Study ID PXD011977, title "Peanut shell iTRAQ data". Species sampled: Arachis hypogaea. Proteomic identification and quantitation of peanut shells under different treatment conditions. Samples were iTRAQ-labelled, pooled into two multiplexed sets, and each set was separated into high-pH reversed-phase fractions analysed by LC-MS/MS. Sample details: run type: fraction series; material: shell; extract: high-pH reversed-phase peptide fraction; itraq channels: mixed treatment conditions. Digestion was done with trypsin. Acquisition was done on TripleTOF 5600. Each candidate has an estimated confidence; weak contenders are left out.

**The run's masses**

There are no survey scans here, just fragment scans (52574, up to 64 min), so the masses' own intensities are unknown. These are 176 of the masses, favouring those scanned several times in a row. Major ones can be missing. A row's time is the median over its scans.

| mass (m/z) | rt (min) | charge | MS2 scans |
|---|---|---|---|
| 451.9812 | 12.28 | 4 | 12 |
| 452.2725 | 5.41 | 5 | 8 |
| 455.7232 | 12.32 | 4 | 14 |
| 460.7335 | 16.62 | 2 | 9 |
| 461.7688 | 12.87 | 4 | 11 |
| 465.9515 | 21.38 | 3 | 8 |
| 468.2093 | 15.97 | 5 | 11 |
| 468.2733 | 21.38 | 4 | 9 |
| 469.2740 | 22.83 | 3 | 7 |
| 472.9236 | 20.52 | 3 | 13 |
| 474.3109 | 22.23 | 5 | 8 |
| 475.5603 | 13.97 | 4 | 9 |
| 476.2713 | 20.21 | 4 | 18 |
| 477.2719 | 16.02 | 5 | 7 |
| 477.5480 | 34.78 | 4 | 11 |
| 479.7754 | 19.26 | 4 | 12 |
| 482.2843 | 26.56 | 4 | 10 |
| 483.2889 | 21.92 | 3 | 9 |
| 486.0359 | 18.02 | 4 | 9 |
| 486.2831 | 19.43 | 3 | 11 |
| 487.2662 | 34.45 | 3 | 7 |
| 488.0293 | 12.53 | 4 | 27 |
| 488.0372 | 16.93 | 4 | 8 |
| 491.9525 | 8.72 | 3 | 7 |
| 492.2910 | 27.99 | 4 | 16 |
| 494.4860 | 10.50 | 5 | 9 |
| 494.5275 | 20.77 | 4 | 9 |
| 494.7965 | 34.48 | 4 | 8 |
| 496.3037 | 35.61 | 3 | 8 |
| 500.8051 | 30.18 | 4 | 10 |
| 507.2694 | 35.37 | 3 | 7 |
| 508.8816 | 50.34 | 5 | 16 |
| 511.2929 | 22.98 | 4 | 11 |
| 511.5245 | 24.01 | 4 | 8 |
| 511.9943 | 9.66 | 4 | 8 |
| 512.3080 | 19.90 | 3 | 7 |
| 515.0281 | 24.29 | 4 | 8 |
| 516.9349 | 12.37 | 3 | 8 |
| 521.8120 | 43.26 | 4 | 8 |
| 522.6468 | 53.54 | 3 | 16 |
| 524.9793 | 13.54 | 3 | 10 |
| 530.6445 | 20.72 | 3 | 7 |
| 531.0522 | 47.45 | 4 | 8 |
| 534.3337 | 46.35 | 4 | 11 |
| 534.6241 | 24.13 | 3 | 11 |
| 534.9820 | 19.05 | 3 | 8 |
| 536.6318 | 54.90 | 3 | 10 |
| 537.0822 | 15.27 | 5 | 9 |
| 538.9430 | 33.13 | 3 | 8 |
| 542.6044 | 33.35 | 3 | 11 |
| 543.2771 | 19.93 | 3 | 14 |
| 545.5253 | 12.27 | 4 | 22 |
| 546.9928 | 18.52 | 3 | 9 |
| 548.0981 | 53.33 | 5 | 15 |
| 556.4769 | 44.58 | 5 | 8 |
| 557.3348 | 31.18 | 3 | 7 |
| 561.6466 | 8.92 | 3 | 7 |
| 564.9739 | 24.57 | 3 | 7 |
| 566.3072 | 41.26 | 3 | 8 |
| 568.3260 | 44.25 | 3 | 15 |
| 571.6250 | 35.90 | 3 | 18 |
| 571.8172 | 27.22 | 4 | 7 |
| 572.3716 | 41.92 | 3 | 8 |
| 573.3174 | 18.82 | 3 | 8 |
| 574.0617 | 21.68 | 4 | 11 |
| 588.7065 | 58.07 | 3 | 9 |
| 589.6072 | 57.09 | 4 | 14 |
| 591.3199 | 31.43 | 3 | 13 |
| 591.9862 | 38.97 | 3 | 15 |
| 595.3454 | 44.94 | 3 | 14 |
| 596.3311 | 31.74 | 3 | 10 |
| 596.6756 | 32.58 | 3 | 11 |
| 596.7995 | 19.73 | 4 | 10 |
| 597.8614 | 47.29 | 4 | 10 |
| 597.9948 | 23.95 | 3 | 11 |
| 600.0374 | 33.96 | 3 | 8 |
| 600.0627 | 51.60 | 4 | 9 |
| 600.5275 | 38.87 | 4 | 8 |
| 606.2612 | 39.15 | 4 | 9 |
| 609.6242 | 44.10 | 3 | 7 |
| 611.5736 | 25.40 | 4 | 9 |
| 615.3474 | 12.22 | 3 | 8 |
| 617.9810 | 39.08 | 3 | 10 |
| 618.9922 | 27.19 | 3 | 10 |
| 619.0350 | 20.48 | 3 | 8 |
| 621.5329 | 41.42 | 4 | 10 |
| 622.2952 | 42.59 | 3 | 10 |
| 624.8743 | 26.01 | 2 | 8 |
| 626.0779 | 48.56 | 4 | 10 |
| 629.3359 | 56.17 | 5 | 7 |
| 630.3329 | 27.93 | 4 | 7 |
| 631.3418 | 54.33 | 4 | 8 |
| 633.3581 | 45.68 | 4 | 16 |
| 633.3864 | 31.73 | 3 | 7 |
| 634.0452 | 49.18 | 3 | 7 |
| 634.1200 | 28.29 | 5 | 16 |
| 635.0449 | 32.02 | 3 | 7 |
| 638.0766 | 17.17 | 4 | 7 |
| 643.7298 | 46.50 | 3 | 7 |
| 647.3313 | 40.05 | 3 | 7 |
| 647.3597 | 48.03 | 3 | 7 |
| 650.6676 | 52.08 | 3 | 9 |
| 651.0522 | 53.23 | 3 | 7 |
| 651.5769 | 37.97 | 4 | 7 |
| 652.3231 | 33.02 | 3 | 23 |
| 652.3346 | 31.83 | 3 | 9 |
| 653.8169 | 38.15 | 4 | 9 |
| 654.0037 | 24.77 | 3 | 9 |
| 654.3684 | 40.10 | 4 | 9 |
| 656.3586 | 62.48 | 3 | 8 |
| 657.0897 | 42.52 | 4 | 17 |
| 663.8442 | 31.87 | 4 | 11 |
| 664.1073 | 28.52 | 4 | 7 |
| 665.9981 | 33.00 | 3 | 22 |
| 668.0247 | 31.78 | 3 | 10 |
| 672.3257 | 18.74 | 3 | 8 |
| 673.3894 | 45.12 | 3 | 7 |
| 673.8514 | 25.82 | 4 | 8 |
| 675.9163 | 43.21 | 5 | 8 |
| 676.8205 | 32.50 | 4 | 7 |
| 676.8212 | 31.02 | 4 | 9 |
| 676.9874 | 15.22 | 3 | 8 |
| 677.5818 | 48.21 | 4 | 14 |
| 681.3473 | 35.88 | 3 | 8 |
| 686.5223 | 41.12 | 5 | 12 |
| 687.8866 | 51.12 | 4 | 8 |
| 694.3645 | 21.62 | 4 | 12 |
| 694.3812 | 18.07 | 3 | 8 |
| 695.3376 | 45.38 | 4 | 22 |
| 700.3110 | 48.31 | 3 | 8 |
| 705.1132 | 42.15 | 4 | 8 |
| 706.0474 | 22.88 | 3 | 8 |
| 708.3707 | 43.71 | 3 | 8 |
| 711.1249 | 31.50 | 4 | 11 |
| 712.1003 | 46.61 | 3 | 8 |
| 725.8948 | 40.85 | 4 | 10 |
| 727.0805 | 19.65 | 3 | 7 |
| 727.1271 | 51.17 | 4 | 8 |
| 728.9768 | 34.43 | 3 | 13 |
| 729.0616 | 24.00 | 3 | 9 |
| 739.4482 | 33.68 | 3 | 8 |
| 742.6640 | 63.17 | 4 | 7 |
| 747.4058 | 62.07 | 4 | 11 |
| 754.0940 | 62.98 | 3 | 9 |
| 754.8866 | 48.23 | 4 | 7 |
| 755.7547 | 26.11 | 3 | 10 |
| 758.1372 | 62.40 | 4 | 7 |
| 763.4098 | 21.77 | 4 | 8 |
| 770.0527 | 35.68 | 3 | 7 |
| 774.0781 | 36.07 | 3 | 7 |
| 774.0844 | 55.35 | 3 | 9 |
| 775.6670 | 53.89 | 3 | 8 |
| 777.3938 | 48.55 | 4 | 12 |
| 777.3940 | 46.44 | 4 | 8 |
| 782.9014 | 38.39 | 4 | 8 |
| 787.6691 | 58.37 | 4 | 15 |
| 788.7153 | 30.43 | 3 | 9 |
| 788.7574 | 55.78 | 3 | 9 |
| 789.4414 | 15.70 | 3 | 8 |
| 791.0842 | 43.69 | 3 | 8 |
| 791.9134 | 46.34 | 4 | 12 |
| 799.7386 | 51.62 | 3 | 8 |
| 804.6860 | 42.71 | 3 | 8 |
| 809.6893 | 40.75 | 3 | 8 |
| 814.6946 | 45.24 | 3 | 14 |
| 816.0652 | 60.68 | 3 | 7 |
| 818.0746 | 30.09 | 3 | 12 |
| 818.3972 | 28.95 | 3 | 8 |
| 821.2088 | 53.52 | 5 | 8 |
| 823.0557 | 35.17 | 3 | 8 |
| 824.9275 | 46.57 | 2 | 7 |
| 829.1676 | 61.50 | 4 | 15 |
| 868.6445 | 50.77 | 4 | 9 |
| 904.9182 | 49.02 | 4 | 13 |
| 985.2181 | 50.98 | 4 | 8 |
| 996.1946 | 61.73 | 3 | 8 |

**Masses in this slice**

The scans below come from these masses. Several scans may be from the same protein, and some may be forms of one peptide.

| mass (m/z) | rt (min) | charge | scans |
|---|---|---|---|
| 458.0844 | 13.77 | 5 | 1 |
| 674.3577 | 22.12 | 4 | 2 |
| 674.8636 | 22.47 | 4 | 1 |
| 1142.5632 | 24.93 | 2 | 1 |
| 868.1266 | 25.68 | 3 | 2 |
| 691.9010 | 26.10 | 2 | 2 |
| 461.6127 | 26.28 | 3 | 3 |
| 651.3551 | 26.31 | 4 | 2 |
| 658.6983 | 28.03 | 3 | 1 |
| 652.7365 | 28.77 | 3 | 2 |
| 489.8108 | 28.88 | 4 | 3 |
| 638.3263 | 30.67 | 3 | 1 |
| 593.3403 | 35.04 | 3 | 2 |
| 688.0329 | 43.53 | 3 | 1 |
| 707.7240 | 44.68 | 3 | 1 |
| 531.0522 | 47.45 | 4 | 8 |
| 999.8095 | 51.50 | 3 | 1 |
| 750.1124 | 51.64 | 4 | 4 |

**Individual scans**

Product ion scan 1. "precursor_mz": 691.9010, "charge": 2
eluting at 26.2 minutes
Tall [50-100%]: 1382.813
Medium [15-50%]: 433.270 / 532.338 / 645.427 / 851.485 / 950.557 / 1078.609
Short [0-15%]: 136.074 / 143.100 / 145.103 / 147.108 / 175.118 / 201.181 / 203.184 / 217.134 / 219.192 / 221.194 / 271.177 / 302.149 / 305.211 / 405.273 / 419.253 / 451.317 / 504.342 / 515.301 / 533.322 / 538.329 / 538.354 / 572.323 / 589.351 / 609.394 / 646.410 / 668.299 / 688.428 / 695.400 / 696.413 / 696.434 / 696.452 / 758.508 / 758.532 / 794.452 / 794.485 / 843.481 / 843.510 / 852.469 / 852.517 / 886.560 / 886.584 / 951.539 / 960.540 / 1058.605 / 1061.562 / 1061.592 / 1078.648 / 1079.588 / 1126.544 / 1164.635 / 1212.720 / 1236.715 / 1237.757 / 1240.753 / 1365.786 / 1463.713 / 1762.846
Marked peaks:
175.12: y1+ +R
589.35: y5+
688.43: y6+ +V
950.56: y8+ +VY
433.27: b1+ +[iTRAQ8plex]-Q
532.34: b2+ +V
695.40: b3+ +Y
794.49: b4+ +V
851.49: b5+ +G
271.18: y2-NH3+
515.30: y4-NH3+
572.32: y5-NH3+
405.27: a1+
504.34: a2+
1382.81: parent+
302.15: int. GPF
136.07: immonium Y
305.21: whole tag
Possible identities:
1. [iTRAQ8plex]-QVYVGPFLR	0.99
From: Polyadenylate-binding protein (Ahy_B10g103251, A0A444X3D0)
Probably co-isolated: [iTRAQ8plex]-NLILQGDATFSASK[iTRAQ8plex] (3+), giving y1+ 451.32, b3+ 645.43, y4+ 696.41, b4+ 758.51, y5+ 843.48, b5+ 886.56, b7+ 1058.61

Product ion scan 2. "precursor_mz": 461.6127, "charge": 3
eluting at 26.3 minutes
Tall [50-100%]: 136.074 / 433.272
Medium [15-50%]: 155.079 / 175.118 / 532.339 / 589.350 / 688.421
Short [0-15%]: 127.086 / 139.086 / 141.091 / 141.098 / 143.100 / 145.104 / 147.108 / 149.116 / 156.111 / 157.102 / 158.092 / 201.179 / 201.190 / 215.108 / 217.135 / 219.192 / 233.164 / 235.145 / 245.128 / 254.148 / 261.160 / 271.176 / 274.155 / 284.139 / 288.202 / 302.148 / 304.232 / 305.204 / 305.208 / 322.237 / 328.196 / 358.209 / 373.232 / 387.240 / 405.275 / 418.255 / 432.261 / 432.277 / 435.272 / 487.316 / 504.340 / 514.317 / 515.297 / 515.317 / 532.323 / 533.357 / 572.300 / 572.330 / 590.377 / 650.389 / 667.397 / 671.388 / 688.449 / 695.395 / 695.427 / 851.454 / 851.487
Same neutral mass as scan 1, in a different charge state and at about the same time. The peaks in common include that scan's b1+, b2+, b3+, b5+, y1+, y5+ and y6+.
Marked peaks:
175.12: y1+ +R
288.20: y2+ +L
435.27: y3+ +F
532.32: y4+ +P
589.35: y5+ +G
688.42: y6+ +V
433.27: b1+ +[iTRAQ8plex]-Q
532.34: b2+ +V
695.40: b3+ +Y
851.49: b5+ +VG
158.09: y1-NH3+
271.18: y2-NH3+
515.30: y4-NH3+
572.33: y5-NH3+
671.39: y6-NH3+
515.32: b2-NH3+
405.28: a1+
504.34: a2+
667.40: a3+
127.09: int. GP-CO
155.08: int. GP
217.14: int. PF-CO
233.16: int. FL-CO
245.13: int. PF
254.15: int. VGP
261.16: int. FL
302.15: int. GPF
358.21: int. PFL
136.07: immonium Y
Possible identities:
1. [iTRAQ8plex]-QVYVGPFLR	0.99
From: Polyadenylate-binding protein (Ahy_B10g103251, A0A444X3D0)

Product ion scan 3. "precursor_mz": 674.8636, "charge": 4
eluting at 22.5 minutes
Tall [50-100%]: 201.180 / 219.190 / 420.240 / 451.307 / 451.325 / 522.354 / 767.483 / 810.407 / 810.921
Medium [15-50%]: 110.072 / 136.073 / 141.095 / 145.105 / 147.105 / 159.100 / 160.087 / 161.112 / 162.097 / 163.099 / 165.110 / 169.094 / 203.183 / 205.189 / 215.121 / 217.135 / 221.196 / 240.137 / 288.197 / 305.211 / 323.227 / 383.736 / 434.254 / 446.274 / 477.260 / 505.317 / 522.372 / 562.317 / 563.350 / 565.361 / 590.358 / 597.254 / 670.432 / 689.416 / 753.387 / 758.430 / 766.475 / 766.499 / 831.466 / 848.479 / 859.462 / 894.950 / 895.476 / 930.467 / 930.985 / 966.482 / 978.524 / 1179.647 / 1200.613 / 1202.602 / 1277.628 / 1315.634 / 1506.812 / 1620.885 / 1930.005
Marked peaks:
451.33: y1+ +K[iTRAQ8plex]
522.35: y2+ +A
766.48: y4+ +PF
383.74: y4++
420.24: b1+ +[iTRAQ8plex]-D
477.26: b2+ +G
689.42: b4+ +LV
753.39: b11++
894.95: b14++ +DPA
930.47: b15++ +A
305.21: whole tag
Possible identities:
1. [iTRAQ8plex]-DGLVTTDRN[Deamidated]N[Deamidated]LDPAAAPFAK[iTRAQ8plex]	0.60
2. [iTRAQ8plex]-DGLVTTDRN[Deamidated]NLDPAAAPFAK[iTRAQ8plex] as its M+1 isotope	0.05
3. [iTRAQ8plex]-DGLVTTDRNN[Deamidated]LDPAAAPFAK[iTRAQ8plex] as its M+1 isotope	0.05
The 1 Da shift has two readings: isotope or deamidation.
From: Malic enzyme (Ahy_B02g058031, A0A445ADN6), if the peptide is right

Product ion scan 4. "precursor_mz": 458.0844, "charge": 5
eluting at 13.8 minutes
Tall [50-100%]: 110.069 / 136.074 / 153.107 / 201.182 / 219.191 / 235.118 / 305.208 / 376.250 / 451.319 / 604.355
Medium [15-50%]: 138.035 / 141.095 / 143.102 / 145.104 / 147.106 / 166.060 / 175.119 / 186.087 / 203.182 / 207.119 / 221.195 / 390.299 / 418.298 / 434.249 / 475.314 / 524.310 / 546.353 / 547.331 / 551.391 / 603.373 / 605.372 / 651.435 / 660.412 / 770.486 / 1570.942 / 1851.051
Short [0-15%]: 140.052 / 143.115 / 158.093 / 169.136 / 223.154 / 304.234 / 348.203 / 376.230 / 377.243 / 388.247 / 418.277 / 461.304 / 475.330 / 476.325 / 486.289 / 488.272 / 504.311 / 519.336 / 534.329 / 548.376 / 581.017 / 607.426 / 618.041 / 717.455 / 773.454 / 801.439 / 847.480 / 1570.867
Marked peaks:
175.12: y1+ +R
607.43: y2+ +K[iTRAQ8plex]
770.49: y3+ +Y
1570.94: y10+
524.31: y10+++
581.02: y12+++ +GI
418.30: b1+ +[iTRAQ8plex]-I
546.35: b2+ +Q
603.37: b3+ +G
158.09: y1-NH3+
1851.05: y13-H2O+
390.30: a1+
348.20: int. IPH
110.07: immonium H
136.07: immonium Y
Possible identities:
1. [iTRAQ8plex]-IQGIPHLRPAEYK[iTRAQ8plex]R	0.99
From: 60S ribosomal protein L34 (Ahy_A05g021924, A0A444YXD7)

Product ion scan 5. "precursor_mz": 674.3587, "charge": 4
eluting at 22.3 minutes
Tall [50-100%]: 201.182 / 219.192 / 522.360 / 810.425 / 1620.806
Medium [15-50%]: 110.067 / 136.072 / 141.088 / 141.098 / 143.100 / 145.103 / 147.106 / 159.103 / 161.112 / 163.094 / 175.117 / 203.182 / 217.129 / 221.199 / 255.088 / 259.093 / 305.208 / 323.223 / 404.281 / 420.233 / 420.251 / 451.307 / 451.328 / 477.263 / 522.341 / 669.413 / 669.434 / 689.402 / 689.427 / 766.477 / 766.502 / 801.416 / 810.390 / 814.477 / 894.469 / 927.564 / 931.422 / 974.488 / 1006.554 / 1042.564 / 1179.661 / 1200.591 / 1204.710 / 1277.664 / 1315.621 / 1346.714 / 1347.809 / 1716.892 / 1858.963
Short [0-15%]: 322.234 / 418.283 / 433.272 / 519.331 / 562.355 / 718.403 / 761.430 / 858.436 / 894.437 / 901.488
Marked peaks:
522.36: y2+ +AK[iTRAQ8plex]
669.43: y3+ +F
766.48: y4+ +P
420.23: b1+ +[iTRAQ8plex]-D
477.26: b2+ +G
689.40: b4+ +LV
1006.55: b7+ +TTD
858.44: b13++
801.42: b12-NH3++
562.36: a3+
Possible identities:
1. [iTRAQ8plex]-DGLVTTDRNNLDPAAAPFAK[iTRAQ8plex]	0.90
From: Malic enzyme (Ahy_B02g058031, A0A445ADN6)

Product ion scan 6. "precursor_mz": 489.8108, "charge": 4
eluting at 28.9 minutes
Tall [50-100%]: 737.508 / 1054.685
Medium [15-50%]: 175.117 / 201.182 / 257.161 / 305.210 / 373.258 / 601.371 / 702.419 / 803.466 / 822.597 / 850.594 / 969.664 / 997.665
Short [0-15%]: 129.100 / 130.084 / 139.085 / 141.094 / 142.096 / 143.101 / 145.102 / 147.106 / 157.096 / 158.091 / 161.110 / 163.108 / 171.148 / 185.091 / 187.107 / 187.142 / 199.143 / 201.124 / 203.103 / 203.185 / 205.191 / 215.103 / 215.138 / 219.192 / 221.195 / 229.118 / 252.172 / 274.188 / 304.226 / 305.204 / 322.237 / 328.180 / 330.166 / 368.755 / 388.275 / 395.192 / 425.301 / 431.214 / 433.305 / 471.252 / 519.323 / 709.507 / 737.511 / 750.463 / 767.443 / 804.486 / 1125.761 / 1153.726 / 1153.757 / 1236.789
Marked peaks:
175.12: y1+ +R
274.19: y2+ +V
373.26: y3+ +V
601.37: y5+ +LD
702.42: y6+ +T
803.47: y7+ +T
737.51: b1+ +[iTRAQ8plex]-K[iTRAQ8plex]
850.59: b2+ +L
997.67: b3+ +F
1054.69: b4+ +G
1153.76: b5+ +V
158.09: y1-NH3+
257.16: y2-NH3+
471.25: y4-NH3+
1236.79: b6-H2O+
709.51: a1+
822.60: a2+
969.66: a3+
1125.76: a5+
157.10: int. GV
171.15: int. VV-CO
185.09: int. TT-H2O
187.11: int. DV-CO
199.14: int. VV
201.12: int. VT
203.10: int. TT
215.10: int. DV
215.14: int. TL
229.12: int. LD
330.17: int. TLD
431.21: int. TTLD
Possible identities:
1. [iTRAQ8plex]-K[iTRAQ8plex]LFGVTTLDVVR	0.99
From: malate dehydrogenase (Ahy_B01g056877, A0A445AZS1)

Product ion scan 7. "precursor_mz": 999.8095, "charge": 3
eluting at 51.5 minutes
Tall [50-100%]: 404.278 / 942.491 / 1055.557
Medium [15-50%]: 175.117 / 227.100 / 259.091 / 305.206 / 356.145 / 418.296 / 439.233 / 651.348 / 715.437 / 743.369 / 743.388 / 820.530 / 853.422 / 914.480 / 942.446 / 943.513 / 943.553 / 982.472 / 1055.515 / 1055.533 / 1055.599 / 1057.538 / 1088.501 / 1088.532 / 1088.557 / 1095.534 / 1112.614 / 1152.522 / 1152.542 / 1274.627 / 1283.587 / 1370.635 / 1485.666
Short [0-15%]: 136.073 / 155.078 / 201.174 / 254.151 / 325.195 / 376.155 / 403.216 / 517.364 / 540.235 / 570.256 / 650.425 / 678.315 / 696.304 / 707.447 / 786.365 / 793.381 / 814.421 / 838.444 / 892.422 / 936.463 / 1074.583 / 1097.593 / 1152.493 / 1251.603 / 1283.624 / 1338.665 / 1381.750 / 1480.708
Marked peaks:
175.12: y1+ +R
403.22: y3+ +PM
678.32: y6+ +AGM[Oxidation]
1152.52: y10+
1251.60: y11+ +V
1485.67: y13+ +FS
404.28: b1+ +[iTRAQ8plex]-V
715.44: b4+ +PDV
943.51: b6+ +PM
1097.59: b8+ +PG
1381.75: b12+
1274.63: y12-CH4SO+
942.45: y18-NH3++
254.15: int. PGV
376.16: int. PYD
439.23: int. PGVAGG
136.07: immonium Y
Possible identities:
1. [iTRAQ8plex]-VPDVPMPGVAGGMFSVPYDVAGM[Oxidation]PMR	0.85
2. [iTRAQ8plex]-VPDVPMPGVAGGMFSVPYDVAGMPM[Oxidation]R	0.05
The fragments leave the site open.
From: Polyadenylate-binding protein (Ahy_B10g103251, A0A444X3D0)

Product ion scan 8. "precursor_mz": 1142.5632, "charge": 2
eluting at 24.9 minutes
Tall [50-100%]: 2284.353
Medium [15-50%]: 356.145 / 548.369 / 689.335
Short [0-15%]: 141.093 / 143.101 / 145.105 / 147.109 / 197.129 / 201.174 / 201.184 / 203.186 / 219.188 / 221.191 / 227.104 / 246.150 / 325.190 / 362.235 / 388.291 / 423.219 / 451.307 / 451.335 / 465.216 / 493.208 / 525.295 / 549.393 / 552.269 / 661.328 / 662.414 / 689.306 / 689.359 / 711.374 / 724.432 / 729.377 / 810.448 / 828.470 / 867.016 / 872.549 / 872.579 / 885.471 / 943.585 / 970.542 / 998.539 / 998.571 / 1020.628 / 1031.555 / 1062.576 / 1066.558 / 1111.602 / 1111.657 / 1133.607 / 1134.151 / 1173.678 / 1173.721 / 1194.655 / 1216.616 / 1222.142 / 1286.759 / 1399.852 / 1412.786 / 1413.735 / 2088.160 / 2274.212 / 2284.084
Marked peaks:
1066.56: y7+
362.24: b1+ +[iTRAQ8plex]-G
525.30: b2+ +Y
729.38: b4+ +GF
828.47: b5+ +V
711.37: b4-H2O+
810.45: b5-H2O+
Possible identities:
1. [iTRAQ8plex]-GYGFVQFDSEEAAQK[iTRAQ8plex]	0.90
From: Polyadenylate-binding protein (Ahy_B10g103251, A0A444X3D0)

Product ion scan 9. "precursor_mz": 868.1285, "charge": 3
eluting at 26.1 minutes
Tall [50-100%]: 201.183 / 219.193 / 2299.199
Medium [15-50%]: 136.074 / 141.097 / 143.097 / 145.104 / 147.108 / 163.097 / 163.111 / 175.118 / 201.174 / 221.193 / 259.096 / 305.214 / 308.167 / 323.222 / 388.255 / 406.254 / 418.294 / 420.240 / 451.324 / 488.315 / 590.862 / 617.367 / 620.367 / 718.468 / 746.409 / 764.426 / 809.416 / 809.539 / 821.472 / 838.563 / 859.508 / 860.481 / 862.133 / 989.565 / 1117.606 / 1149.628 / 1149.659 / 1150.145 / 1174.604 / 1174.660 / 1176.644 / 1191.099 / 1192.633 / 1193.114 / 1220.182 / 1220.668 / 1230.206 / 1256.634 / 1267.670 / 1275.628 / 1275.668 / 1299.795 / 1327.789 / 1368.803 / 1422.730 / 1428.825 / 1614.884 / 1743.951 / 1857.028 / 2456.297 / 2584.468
Marked peaks:
175.12: y1+ +R
488.32: y4+ +LTV
617.37: y5+ +E
746.41: y6+ +E
1174.60: y10+
1275.63: y11+ +T
1422.73: y12+ +F
406.25: b1+ +[iTRAQ8plex]-T
838.56: b2+ +K[iTRAQ8plex]
590.86: b6++
1327.79: b7+ +F
1428.83: b8+ +T
1614.88: b10+ +GE
1743.95: b11+ +E
1857.03: b12+ +I
1299.80: a7+
862.13: parent-H2O+++
305.21: whole tag
Possible identities:
1. [iTRAQ8plex]-TK[iTRAQ8plex]PSASFTGEEIEELTVR	0.99
From: malate dehydrogenase (Ahy_B01g056877, A0A445AZS1)

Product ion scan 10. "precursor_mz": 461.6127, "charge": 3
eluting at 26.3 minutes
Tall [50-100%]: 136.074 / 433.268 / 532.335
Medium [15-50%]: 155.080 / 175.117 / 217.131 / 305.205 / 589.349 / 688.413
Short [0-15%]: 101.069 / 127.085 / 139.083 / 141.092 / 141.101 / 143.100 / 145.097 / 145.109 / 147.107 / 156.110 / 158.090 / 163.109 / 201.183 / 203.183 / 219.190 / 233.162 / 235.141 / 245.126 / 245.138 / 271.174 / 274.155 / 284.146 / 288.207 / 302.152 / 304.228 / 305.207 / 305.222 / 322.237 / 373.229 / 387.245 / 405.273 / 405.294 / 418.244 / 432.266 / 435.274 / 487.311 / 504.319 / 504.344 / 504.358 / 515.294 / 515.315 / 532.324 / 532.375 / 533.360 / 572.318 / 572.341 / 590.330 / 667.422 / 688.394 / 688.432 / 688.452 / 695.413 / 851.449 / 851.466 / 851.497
The same precursor as scan 2 and at about the same time. The peaks in common include that scan's b2+, b5+, y1+, y2+, y3+, y4+, y5+ and y6+.
Marked peaks:
175.12: y1+ +R
288.21: y2+ +L
435.27: y3+ +F
532.32: y4+ +P
589.35: y5+ +G
688.41: y6+ +V
851.47: y7+ +Y
433.27: b1+ +[iTRAQ8plex]-Q
532.34: b2+ +V
695.41: b3+ +Y
851.50: b5+ +VG
158.09: y1-NH3+
271.17: y2-NH3+
418.24: y3-NH3+
515.29: y4-NH3+
572.32: y5-NH3+
515.32: b2-NH3+
405.27: a1+
504.34: a2+
127.09: int. GP-CO
155.08: int. GP
302.15: int. GPF
136.07: immonium Y
Possible identities:
1. [iTRAQ8plex]-QVYVGPFLR	0.99
From: Polyadenylate-binding protein (Ahy_B10g103251, A0A444X3D0)

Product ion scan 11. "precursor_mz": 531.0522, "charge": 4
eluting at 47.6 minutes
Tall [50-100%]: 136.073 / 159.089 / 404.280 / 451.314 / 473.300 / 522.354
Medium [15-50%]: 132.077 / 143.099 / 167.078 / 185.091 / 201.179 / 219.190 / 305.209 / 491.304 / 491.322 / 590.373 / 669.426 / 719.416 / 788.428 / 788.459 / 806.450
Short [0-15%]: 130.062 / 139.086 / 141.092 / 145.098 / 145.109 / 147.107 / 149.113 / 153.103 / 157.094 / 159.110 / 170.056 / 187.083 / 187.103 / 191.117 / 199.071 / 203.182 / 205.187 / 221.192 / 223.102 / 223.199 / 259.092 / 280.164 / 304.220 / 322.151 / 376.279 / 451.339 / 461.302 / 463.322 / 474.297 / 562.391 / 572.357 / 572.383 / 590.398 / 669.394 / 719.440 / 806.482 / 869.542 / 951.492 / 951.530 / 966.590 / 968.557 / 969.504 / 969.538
Marked peaks:
451.31: y1+ +K[iTRAQ8plex]
522.35: y2+ +A
669.43: y3+ +F
869.54: y5+ +SL
966.59: y6+ +P
404.28: b1+ +[iTRAQ8plex]-V
491.32: b2+ +S
590.37: b3+ +V
719.42: b4+ +E
806.45: b5+ +S
969.50: b6+ +Y
473.30: b2-H2O+
788.46: b5-H2O+
951.49: b6-H2O+
376.28: a1+
463.32: a2+
562.39: a3+
185.09: int. PS
159.09: immonium W
305.21: whole tag
Possible identities:
1. [iTRAQ8plex]-VSVESYWPSLFAK[iTRAQ8plex]	0.99
From: 60S acidic ribosomal protein (Ahy_A06g027731, A0A445CPM4)

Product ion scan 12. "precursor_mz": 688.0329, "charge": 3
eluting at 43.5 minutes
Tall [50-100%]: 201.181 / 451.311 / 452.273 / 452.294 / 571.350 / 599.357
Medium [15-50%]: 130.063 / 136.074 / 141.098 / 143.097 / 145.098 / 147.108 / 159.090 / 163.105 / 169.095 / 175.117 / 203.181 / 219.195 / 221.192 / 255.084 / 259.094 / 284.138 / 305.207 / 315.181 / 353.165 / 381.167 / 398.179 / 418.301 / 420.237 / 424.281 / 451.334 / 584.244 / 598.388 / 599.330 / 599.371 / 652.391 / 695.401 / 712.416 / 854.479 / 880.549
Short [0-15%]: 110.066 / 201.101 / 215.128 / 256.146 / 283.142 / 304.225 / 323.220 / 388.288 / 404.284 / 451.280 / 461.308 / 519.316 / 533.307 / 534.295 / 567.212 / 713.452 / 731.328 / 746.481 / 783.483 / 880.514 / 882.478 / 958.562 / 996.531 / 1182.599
Marked peaks:
451.31: y1+ +K[iTRAQ8plex]
598.39: y2+ +F
712.42: y3+ +N
880.51: y5+ +PA
452.27: b1+ +[iTRAQ8plex]-F
599.36: b2+ +F
882.48: b4+ +PW
996.53: b5+ +N
1182.60: b7+ +AD
695.40: y3-NH3+
424.28: a1+
571.35: a2+
854.48: a4+
398.18: int. PWN
584.24: int. PWNAD
159.09: immonium W
Possible identities:
1. [iTRAQ8plex]-FFPWNADPANFK[iTRAQ8plex]	0.99
From: Photolyase/cryptochrome alpha/beta domain-containing protein (Ahy_A09g043435, A0A445BIA0)

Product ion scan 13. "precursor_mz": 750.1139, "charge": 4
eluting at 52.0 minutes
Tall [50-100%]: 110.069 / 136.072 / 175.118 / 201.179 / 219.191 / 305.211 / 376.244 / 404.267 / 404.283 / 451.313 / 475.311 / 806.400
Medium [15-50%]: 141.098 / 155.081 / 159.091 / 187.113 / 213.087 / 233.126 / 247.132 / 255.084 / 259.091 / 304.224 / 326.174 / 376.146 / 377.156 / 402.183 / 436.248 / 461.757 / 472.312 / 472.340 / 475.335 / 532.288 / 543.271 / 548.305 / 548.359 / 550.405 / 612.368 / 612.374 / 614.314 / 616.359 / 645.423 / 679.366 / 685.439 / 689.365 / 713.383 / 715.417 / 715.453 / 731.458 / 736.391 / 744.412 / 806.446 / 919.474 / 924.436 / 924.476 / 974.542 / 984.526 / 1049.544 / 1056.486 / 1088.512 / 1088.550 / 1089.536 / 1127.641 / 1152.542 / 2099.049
Marked peaks:
175.12: y1+ +R
404.28: b1+ +[iTRAQ8plex]-V
616.36: b3+ +PD
715.42: b4+ +V
402.18: y3-NH3+
543.27: y5-CH4SO+
1088.51: y10-CH4SO+
305.21: whole tag
Possible identities:
1. [iTRAQ8plex]-VPDVPMPGVAGGMFSVPYDVAGMPM[Oxidation]R	0.40
2. [iTRAQ8plex]-VPDVPMPGVAGGMFSVPYDVAGM[Oxidation]PMR	0.10
3. [iTRAQ8plex]-VPDVPM[Oxidation]PGVAGGMFSVPYDVAGMPMR	0.05
The fragments leave the site open.
From: Polyadenylate-binding protein (Ahy_B10g103251, A0A444X3D0), if the peptide is right

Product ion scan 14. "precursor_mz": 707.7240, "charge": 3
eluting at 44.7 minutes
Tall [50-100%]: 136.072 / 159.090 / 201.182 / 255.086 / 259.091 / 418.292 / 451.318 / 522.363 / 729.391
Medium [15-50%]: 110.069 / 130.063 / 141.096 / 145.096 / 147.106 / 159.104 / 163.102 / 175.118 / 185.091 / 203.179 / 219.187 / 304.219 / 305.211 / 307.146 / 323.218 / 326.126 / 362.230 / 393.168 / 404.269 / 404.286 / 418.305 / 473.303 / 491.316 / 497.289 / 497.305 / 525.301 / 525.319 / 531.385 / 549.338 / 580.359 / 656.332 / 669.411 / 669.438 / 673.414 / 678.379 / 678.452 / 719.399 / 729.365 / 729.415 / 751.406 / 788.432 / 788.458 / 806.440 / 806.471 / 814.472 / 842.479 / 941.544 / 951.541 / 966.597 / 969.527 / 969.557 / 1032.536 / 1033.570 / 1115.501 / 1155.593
The same neutral mass as scan 11, in a different charge state, but 3 min earlier. The peaks in common include scan 11's b1+, b2+, y1+, y2+, y3+ and y6+.
Marked peaks:
451.32: y1+ +K[iTRAQ8plex]
522.36: y2+ +A
669.41: y3+ +F
966.60: y6+ +PSL
404.29: b1+ +[iTRAQ8plex]-V
491.32: b2+ +S
806.47: b5+ +VES
969.53: b6+ +Y
1155.59: b7+ +W
473.30: b2-H2O+
788.46: b5-H2O+
159.09: immonium W
Possible identities:
1. [iTRAQ8plex]-VSVESYWPSLFAK[iTRAQ8plex]	0.99
From: 60S acidic ribosomal protein (Ahy_A06g027731, A0A445CPM4)

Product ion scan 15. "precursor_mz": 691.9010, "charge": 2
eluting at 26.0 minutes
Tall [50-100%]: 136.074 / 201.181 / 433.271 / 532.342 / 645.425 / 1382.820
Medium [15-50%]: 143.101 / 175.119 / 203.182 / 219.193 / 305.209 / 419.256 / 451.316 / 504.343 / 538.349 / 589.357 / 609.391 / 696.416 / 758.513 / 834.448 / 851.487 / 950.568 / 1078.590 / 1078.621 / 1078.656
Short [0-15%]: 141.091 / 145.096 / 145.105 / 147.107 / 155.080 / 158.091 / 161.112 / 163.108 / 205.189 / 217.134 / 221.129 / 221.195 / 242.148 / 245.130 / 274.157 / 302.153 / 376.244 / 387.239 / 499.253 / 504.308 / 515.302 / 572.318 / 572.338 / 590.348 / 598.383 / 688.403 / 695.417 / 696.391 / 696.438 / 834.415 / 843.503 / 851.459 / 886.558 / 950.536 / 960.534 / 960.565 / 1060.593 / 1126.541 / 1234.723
Same precursor as scan 1 and at about the same time. Shared peaks include scan 1's b1+, b2+, b3+, b5+, y1+, y5+ and y8+.
Marked peaks:
175.12: y1+ +R
589.36: y5+
688.40: y6+ +V
950.54: y8+ +VY
433.27: b1+ +[iTRAQ8plex]-Q
532.34: b2+ +V
695.42: b3+ +Y
851.49: b5+ +VG
158.09: y1-NH3+
515.30: y4-NH3+
572.32: y5-NH3+
834.45: y7-NH3+
1078.59: b7-NH3+
504.34: a2+
302.15: int. GPF
136.07: immonium Y
Possible identities:
1. [iTRAQ8plex]-QVYVGPFLR	0.99
From: Polyadenylate-binding protein (Ahy_B10g103251, A0A444X3D0)
Probably co-isolated: [iTRAQ8plex]-NLILQGDATFSASK[iTRAQ8plex] (3+), giving y1+ 451.32, y2+ 538.35, y3+ 609.39, b3+ 645.43, y4+ 696.42, b4+ 758.51

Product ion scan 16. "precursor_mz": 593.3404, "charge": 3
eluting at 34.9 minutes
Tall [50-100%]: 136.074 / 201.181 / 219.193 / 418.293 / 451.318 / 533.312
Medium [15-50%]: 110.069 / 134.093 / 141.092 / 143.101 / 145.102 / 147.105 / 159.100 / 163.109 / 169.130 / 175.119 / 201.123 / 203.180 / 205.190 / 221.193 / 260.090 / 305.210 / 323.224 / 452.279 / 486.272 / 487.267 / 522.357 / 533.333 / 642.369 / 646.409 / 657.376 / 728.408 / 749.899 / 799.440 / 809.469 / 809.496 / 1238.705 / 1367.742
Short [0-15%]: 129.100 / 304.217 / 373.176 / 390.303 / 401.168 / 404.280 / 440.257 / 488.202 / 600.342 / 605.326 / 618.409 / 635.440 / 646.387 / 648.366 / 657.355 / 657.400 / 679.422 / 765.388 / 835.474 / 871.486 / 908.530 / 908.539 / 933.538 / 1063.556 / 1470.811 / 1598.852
Marked peaks:
175.12: y1+ +R
487.27: y4+ +SPQ
600.34: y5+ +I
657.38: y6+ +G
728.41: y7+ +A
799.44: y8+ +A
418.29: b1+ +[iTRAQ8plex]-L
533.33: b2+ +D
646.41: b3+ +I
809.47: b4+ +Y
908.54: b5+ +V
390.30: a1+
618.41: a3+
136.07: immonium Y
305.21: whole tag
Possible identities:
1. [iTRAQ8plex]-LDIYVAAAGISPQR	0.99
From: Malic enzyme (Ahy_B02g058031, A0A445ADN6)

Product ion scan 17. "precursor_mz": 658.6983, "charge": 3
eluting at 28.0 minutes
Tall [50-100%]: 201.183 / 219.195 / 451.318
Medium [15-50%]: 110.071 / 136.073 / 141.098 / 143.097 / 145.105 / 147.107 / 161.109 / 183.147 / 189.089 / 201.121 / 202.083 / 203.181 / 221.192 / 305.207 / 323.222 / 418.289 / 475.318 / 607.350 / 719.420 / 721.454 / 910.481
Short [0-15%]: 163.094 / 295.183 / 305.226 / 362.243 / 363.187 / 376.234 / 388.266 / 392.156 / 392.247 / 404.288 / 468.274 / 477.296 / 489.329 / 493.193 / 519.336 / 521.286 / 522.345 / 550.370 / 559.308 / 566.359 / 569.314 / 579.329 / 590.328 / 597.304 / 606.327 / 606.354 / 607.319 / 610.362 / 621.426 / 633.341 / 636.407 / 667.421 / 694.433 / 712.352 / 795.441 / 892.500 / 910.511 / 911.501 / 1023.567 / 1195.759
Marked peaks:
451.32: y1+ +K[iTRAQ8plex]
522.35: y2+ +A
621.43: y3+ +V
590.33: y8++
418.29: b1+ +[iTRAQ8plex]-L
519.34: b2+ +T
795.44: b4+ +FE
910.48: b5+ +D
1023.57: b6+ +L
Possible identities:
1. [iTRAQ8plex]-LTFEDLNSEVAK[iTRAQ8plex]	0.99
From: Kinesin motor domain-containing protein (Ahy_A03g016809, A0A445E4K6)

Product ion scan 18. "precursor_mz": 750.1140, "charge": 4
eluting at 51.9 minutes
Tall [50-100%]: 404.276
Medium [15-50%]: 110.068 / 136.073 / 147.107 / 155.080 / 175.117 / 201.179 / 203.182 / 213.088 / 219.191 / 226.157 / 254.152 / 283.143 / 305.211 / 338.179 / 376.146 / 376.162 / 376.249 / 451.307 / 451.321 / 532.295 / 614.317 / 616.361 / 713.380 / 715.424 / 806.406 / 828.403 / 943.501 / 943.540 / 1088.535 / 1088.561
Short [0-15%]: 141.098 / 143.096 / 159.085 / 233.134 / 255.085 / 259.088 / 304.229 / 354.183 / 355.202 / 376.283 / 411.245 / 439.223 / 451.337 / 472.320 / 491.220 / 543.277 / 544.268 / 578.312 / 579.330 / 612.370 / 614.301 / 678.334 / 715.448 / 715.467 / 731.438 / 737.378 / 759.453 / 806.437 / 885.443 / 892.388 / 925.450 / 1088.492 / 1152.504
Marked peaks:
175.12: y1+ +R
892.39: y8+
1152.50: y10+ +PY
404.28: b1+ +[iTRAQ8plex]-V
616.36: b3+ +PD
715.42: b4+ +V
943.50: b6+ +PM
614.30: y6-CH4SO+
376.28: a1+
376.15: int. PYD
439.22: int. PGVAGG
136.07: immonium Y
305.21: whole tag
Possible identities:
1. [iTRAQ8plex]-VPDVPMPGVAGGMFSVPYDVAGM[Oxidation]PMR	0.50
2. [iTRAQ8plex]-VPDVPMPGVAGGMFSVPYDVAGMPM[Oxidation]R	0.40
The fragments leave the site open.
From: Polyadenylate-binding protein (Ahy_B10g103251, A0A444X3D0)

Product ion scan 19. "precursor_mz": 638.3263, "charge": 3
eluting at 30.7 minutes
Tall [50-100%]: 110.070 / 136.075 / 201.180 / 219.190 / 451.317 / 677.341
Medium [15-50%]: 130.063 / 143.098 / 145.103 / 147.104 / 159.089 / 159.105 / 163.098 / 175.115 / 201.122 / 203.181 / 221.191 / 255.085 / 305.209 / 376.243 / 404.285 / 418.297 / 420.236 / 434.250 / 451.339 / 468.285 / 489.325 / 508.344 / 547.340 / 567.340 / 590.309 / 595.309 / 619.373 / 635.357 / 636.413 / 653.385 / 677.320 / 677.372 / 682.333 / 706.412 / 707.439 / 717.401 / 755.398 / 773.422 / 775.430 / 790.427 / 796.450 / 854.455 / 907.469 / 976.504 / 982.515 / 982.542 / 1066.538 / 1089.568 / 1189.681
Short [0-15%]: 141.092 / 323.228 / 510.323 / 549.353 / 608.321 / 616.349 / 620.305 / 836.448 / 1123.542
Marked peaks:
677.34: y6+
790.43: y7+ +L
418.30: b1+ +[iTRAQ8plex]-L
547.34: b2+ +E
907.47: b6+
1123.54: b8+ +SE
Possible identities:
1. [iTRAQ8plex]-LESTGDSELGNLMSR	0.90
From: Uncharacterized protein (Ahy_A03g015184, A0A445E039)

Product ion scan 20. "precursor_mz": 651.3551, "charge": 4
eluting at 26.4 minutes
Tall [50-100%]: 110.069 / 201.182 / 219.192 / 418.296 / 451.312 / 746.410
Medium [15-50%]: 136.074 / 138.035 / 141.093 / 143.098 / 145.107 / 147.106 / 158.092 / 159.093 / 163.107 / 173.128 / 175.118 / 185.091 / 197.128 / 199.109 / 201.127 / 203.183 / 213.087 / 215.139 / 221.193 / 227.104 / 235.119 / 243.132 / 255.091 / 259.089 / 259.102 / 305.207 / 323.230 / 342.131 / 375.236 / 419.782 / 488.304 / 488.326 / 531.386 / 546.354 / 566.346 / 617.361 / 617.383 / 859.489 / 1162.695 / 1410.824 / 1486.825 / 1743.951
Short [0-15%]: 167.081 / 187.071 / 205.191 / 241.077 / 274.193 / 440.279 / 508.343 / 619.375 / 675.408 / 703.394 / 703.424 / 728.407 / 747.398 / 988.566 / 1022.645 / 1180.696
Same neutral mass as scan 9, in a different charge state and at about the same time. Recurring here: that scan's b11+, y1+, y4+, y5+ and y6+.
Marked peaks:
175.12: y1+ +R
274.19: y2+ +V
375.24: y3+ +T
488.33: y4+ +L
617.36: y5+ +E
746.41: y6+ +E
859.49: y7+ +I
419.78: b2++ +[iTRAQ8plex]-TK[iTRAQ8plex]
1022.65: b4+ +PS
1180.70: b6+ +AS
1743.95: b11+
158.09: y1-NH3+
728.41: y6-H2O+
1162.70: b6-H2O+
1410.82: b8-H2O+
Possible identities:
1. [iTRAQ8plex]-TK[iTRAQ8plex]PSASFTGEEIEELTVR	0.99
From: malate dehydrogenase (Ahy_B01g056877, A0A445AZS1)

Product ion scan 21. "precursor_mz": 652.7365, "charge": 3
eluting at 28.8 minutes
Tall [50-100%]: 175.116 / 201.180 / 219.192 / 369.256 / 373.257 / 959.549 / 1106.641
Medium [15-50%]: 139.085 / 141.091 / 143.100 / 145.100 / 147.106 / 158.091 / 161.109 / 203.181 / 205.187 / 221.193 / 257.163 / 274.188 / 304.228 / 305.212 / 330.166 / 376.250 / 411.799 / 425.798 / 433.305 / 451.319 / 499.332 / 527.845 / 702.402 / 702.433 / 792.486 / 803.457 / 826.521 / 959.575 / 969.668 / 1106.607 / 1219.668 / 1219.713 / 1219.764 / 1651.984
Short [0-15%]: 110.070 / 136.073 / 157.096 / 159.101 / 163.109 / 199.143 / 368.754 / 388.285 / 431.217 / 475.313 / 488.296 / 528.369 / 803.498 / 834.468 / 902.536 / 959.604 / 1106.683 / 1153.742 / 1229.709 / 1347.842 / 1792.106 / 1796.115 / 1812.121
The same neutral mass as scan 6, at another charge and at about the same time. Shared peaks include scan 6's b5+, y1+, y2+, y3+, y6+ and y7+.
Marked peaks:
175.12: y1+ +R
274.19: y2+ +V
373.26: y3+ +V
702.40: y6+ +TLD
803.46: y7+ +T
902.54: y8+ +V
959.55: y9+ +G
1106.61: y10+ +F
1219.71: y11+ +L
369.26: b1++ +[iTRAQ8plex]-K[iTRAQ8plex]
425.80: b2++ +L
499.33: b3++ +F
527.85: b4++ +G
1153.74: b5+ +V
792.49: b9++
158.09: y1-NH3+
257.16: y2-NH3+
969.67: a3+
330.17: int. TLD
305.21: whole tag
Possible identities:
1. [iTRAQ8plex]-K[iTRAQ8plex]LFGVTTLDVVR	0.99
From: malate dehydrogenase (Ahy_B01g056877, A0A445AZS1)

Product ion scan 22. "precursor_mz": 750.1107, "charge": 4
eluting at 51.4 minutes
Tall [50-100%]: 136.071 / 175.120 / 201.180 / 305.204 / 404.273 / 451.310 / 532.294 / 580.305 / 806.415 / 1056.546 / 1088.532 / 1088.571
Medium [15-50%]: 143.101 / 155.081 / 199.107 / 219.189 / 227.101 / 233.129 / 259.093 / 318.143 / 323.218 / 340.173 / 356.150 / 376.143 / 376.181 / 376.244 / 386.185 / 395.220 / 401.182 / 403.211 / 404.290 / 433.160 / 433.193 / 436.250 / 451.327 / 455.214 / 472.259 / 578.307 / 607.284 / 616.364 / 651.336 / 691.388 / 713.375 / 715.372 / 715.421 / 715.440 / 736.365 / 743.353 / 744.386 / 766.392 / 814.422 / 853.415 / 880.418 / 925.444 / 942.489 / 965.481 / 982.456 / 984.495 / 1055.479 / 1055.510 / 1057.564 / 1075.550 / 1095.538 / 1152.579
Same neutral mass as scan 7, at another charge and at about the same time. Recurring here: scan 7's b1+, b4+, y1+ and y3+.
Marked peaks:
175.12: y1+ +R
403.21: y3+ +PM
1055.48: y9+
743.35: y13++
404.27: b1+ +[iTRAQ8plex]-V
616.36: b3+ +PD
715.42: b4+ +V
386.19: y3-NH3+
713.38: y7-CH4SO+
Possible identities:
1. [iTRAQ8plex]-VPDVPMPGVAGGMFSVPYDVAGM[Oxidation]PMR	0.70
2. [iTRAQ8plex]-VPDVPM[Oxidation]PGVAGGMFSVPYDVAGMPMR	0.10
3. [iTRAQ8plex]-VPDVPMPGVAGGM[Oxidation]FSVPYDVAGMPMR	0.05
The fragments leave the site open.
From: Polyadenylate-binding protein (Ahy_B10g103251, A0A444X3D0)

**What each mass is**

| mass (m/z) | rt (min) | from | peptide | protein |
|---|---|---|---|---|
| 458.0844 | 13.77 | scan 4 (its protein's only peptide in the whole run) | [iTRAQ8plex]-IQGIPHLRPAEYK[iTRAQ8plex]R | 60S ribosomal protein L34 (A0A444YXD7) (rests on one peptide) |
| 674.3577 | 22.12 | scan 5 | [iTRAQ8plex]-DGLVTTDRNNLDPAAAPFAK[iTRAQ8plex] | Malic enzyme (A0A445ADN6) |
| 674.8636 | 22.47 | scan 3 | [iTRAQ8plex]-DGLVTTDRN[Deamidated]N[Deamidated]LDPAAAPFAK[iTRAQ8plex] (uncertain) | Malic enzyme (A0A445ADN6), if the peptide is right |
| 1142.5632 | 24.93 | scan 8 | [iTRAQ8plex]-GYGFVQFDSEEAAQK[iTRAQ8plex] | Polyadenylate-binding protein (A0A444X3D0) |
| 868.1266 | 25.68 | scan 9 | [iTRAQ8plex]-TK[iTRAQ8plex]PSASFTGEEIEELTVR | malate dehydrogenase (A0A445AZS1) |
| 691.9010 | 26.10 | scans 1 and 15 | [iTRAQ8plex]-QVYVGPFLR | Polyadenylate-binding protein (A0A444X3D0) |
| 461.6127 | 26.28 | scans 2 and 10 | [iTRAQ8plex]-QVYVGPFLR | Polyadenylate-binding protein (A0A444X3D0) |
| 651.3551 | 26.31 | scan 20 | [iTRAQ8plex]-TK[iTRAQ8plex]PSASFTGEEIEELTVR | malate dehydrogenase (A0A445AZS1) |
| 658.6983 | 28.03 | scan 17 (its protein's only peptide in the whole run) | [iTRAQ8plex]-LTFEDLNSEVAK[iTRAQ8plex] | Kinesin motor domain-containing protein (A0A445E4K6) (rests on one peptide) |
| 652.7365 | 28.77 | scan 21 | [iTRAQ8plex]-K[iTRAQ8plex]LFGVTTLDVVR | malate dehydrogenase (A0A445AZS1) |
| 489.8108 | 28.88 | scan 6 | [iTRAQ8plex]-K[iTRAQ8plex]LFGVTTLDVVR | malate dehydrogenase (A0A445AZS1) |
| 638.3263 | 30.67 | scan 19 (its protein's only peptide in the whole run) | [iTRAQ8plex]-LESTGDSELGNLMSR | Uncharacterized protein (A0A445E039) (rests on one peptide) |
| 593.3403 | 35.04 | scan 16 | [iTRAQ8plex]-LDIYVAAAGISPQR | Malic enzyme (A0A445ADN6) |
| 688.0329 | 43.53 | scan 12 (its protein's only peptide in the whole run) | [iTRAQ8plex]-FFPWNADPANFK[iTRAQ8plex] | Photolyase/cryptochrome alpha/beta domain-containing protein (A0A445BIA0) (rests on one peptide) |
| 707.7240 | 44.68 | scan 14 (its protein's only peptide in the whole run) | [iTRAQ8plex]-VSVESYWPSLFAK[iTRAQ8plex] | 60S acidic ribosomal protein (A0A445CPM4) (rests on one peptide) |
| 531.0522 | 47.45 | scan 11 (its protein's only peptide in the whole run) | [iTRAQ8plex]-VSVESYWPSLFAK[iTRAQ8plex] | 60S acidic ribosomal protein (A0A445CPM4) (rests on one peptide) |
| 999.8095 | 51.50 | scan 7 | [iTRAQ8plex]-VPDVPMPGVAGGMFSVPYDVAGM[Oxidation]PMR (site uncertain) | Polyadenylate-binding protein (A0A444X3D0) |
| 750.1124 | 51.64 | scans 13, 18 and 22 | [iTRAQ8plex]-VPDVPMPGVAGGMFSVPYDVAGM[Oxidation]PMR (site uncertain) | Polyadenylate-binding protein (A0A444X3D0) |

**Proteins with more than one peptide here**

- Scans 1, 2, 7, 8, 10, 15, 18 and 22: 3 peptides of Polyadenylate-binding protein (Ahy_B10g103251, A0A444X3D0). These scans cover residues 160-174, 188-196 and 519-544 of its 652 residues. Scan 13 may belong here too.
- Scans 5 and 16: 2 peptides of Malic enzyme (Ahy_B02g058031, A0A445ADN6). These scans cover residues 202-215 and 368-387 of its 604 residues. Scan 3 may belong here too.
- Scans 6, 9, 20 and 21: 2 peptides of malate dehydrogenase (Ahy_B01g056877, A0A445AZS1). These scans cover residues 234-245 and 281-298 of its 412 residues.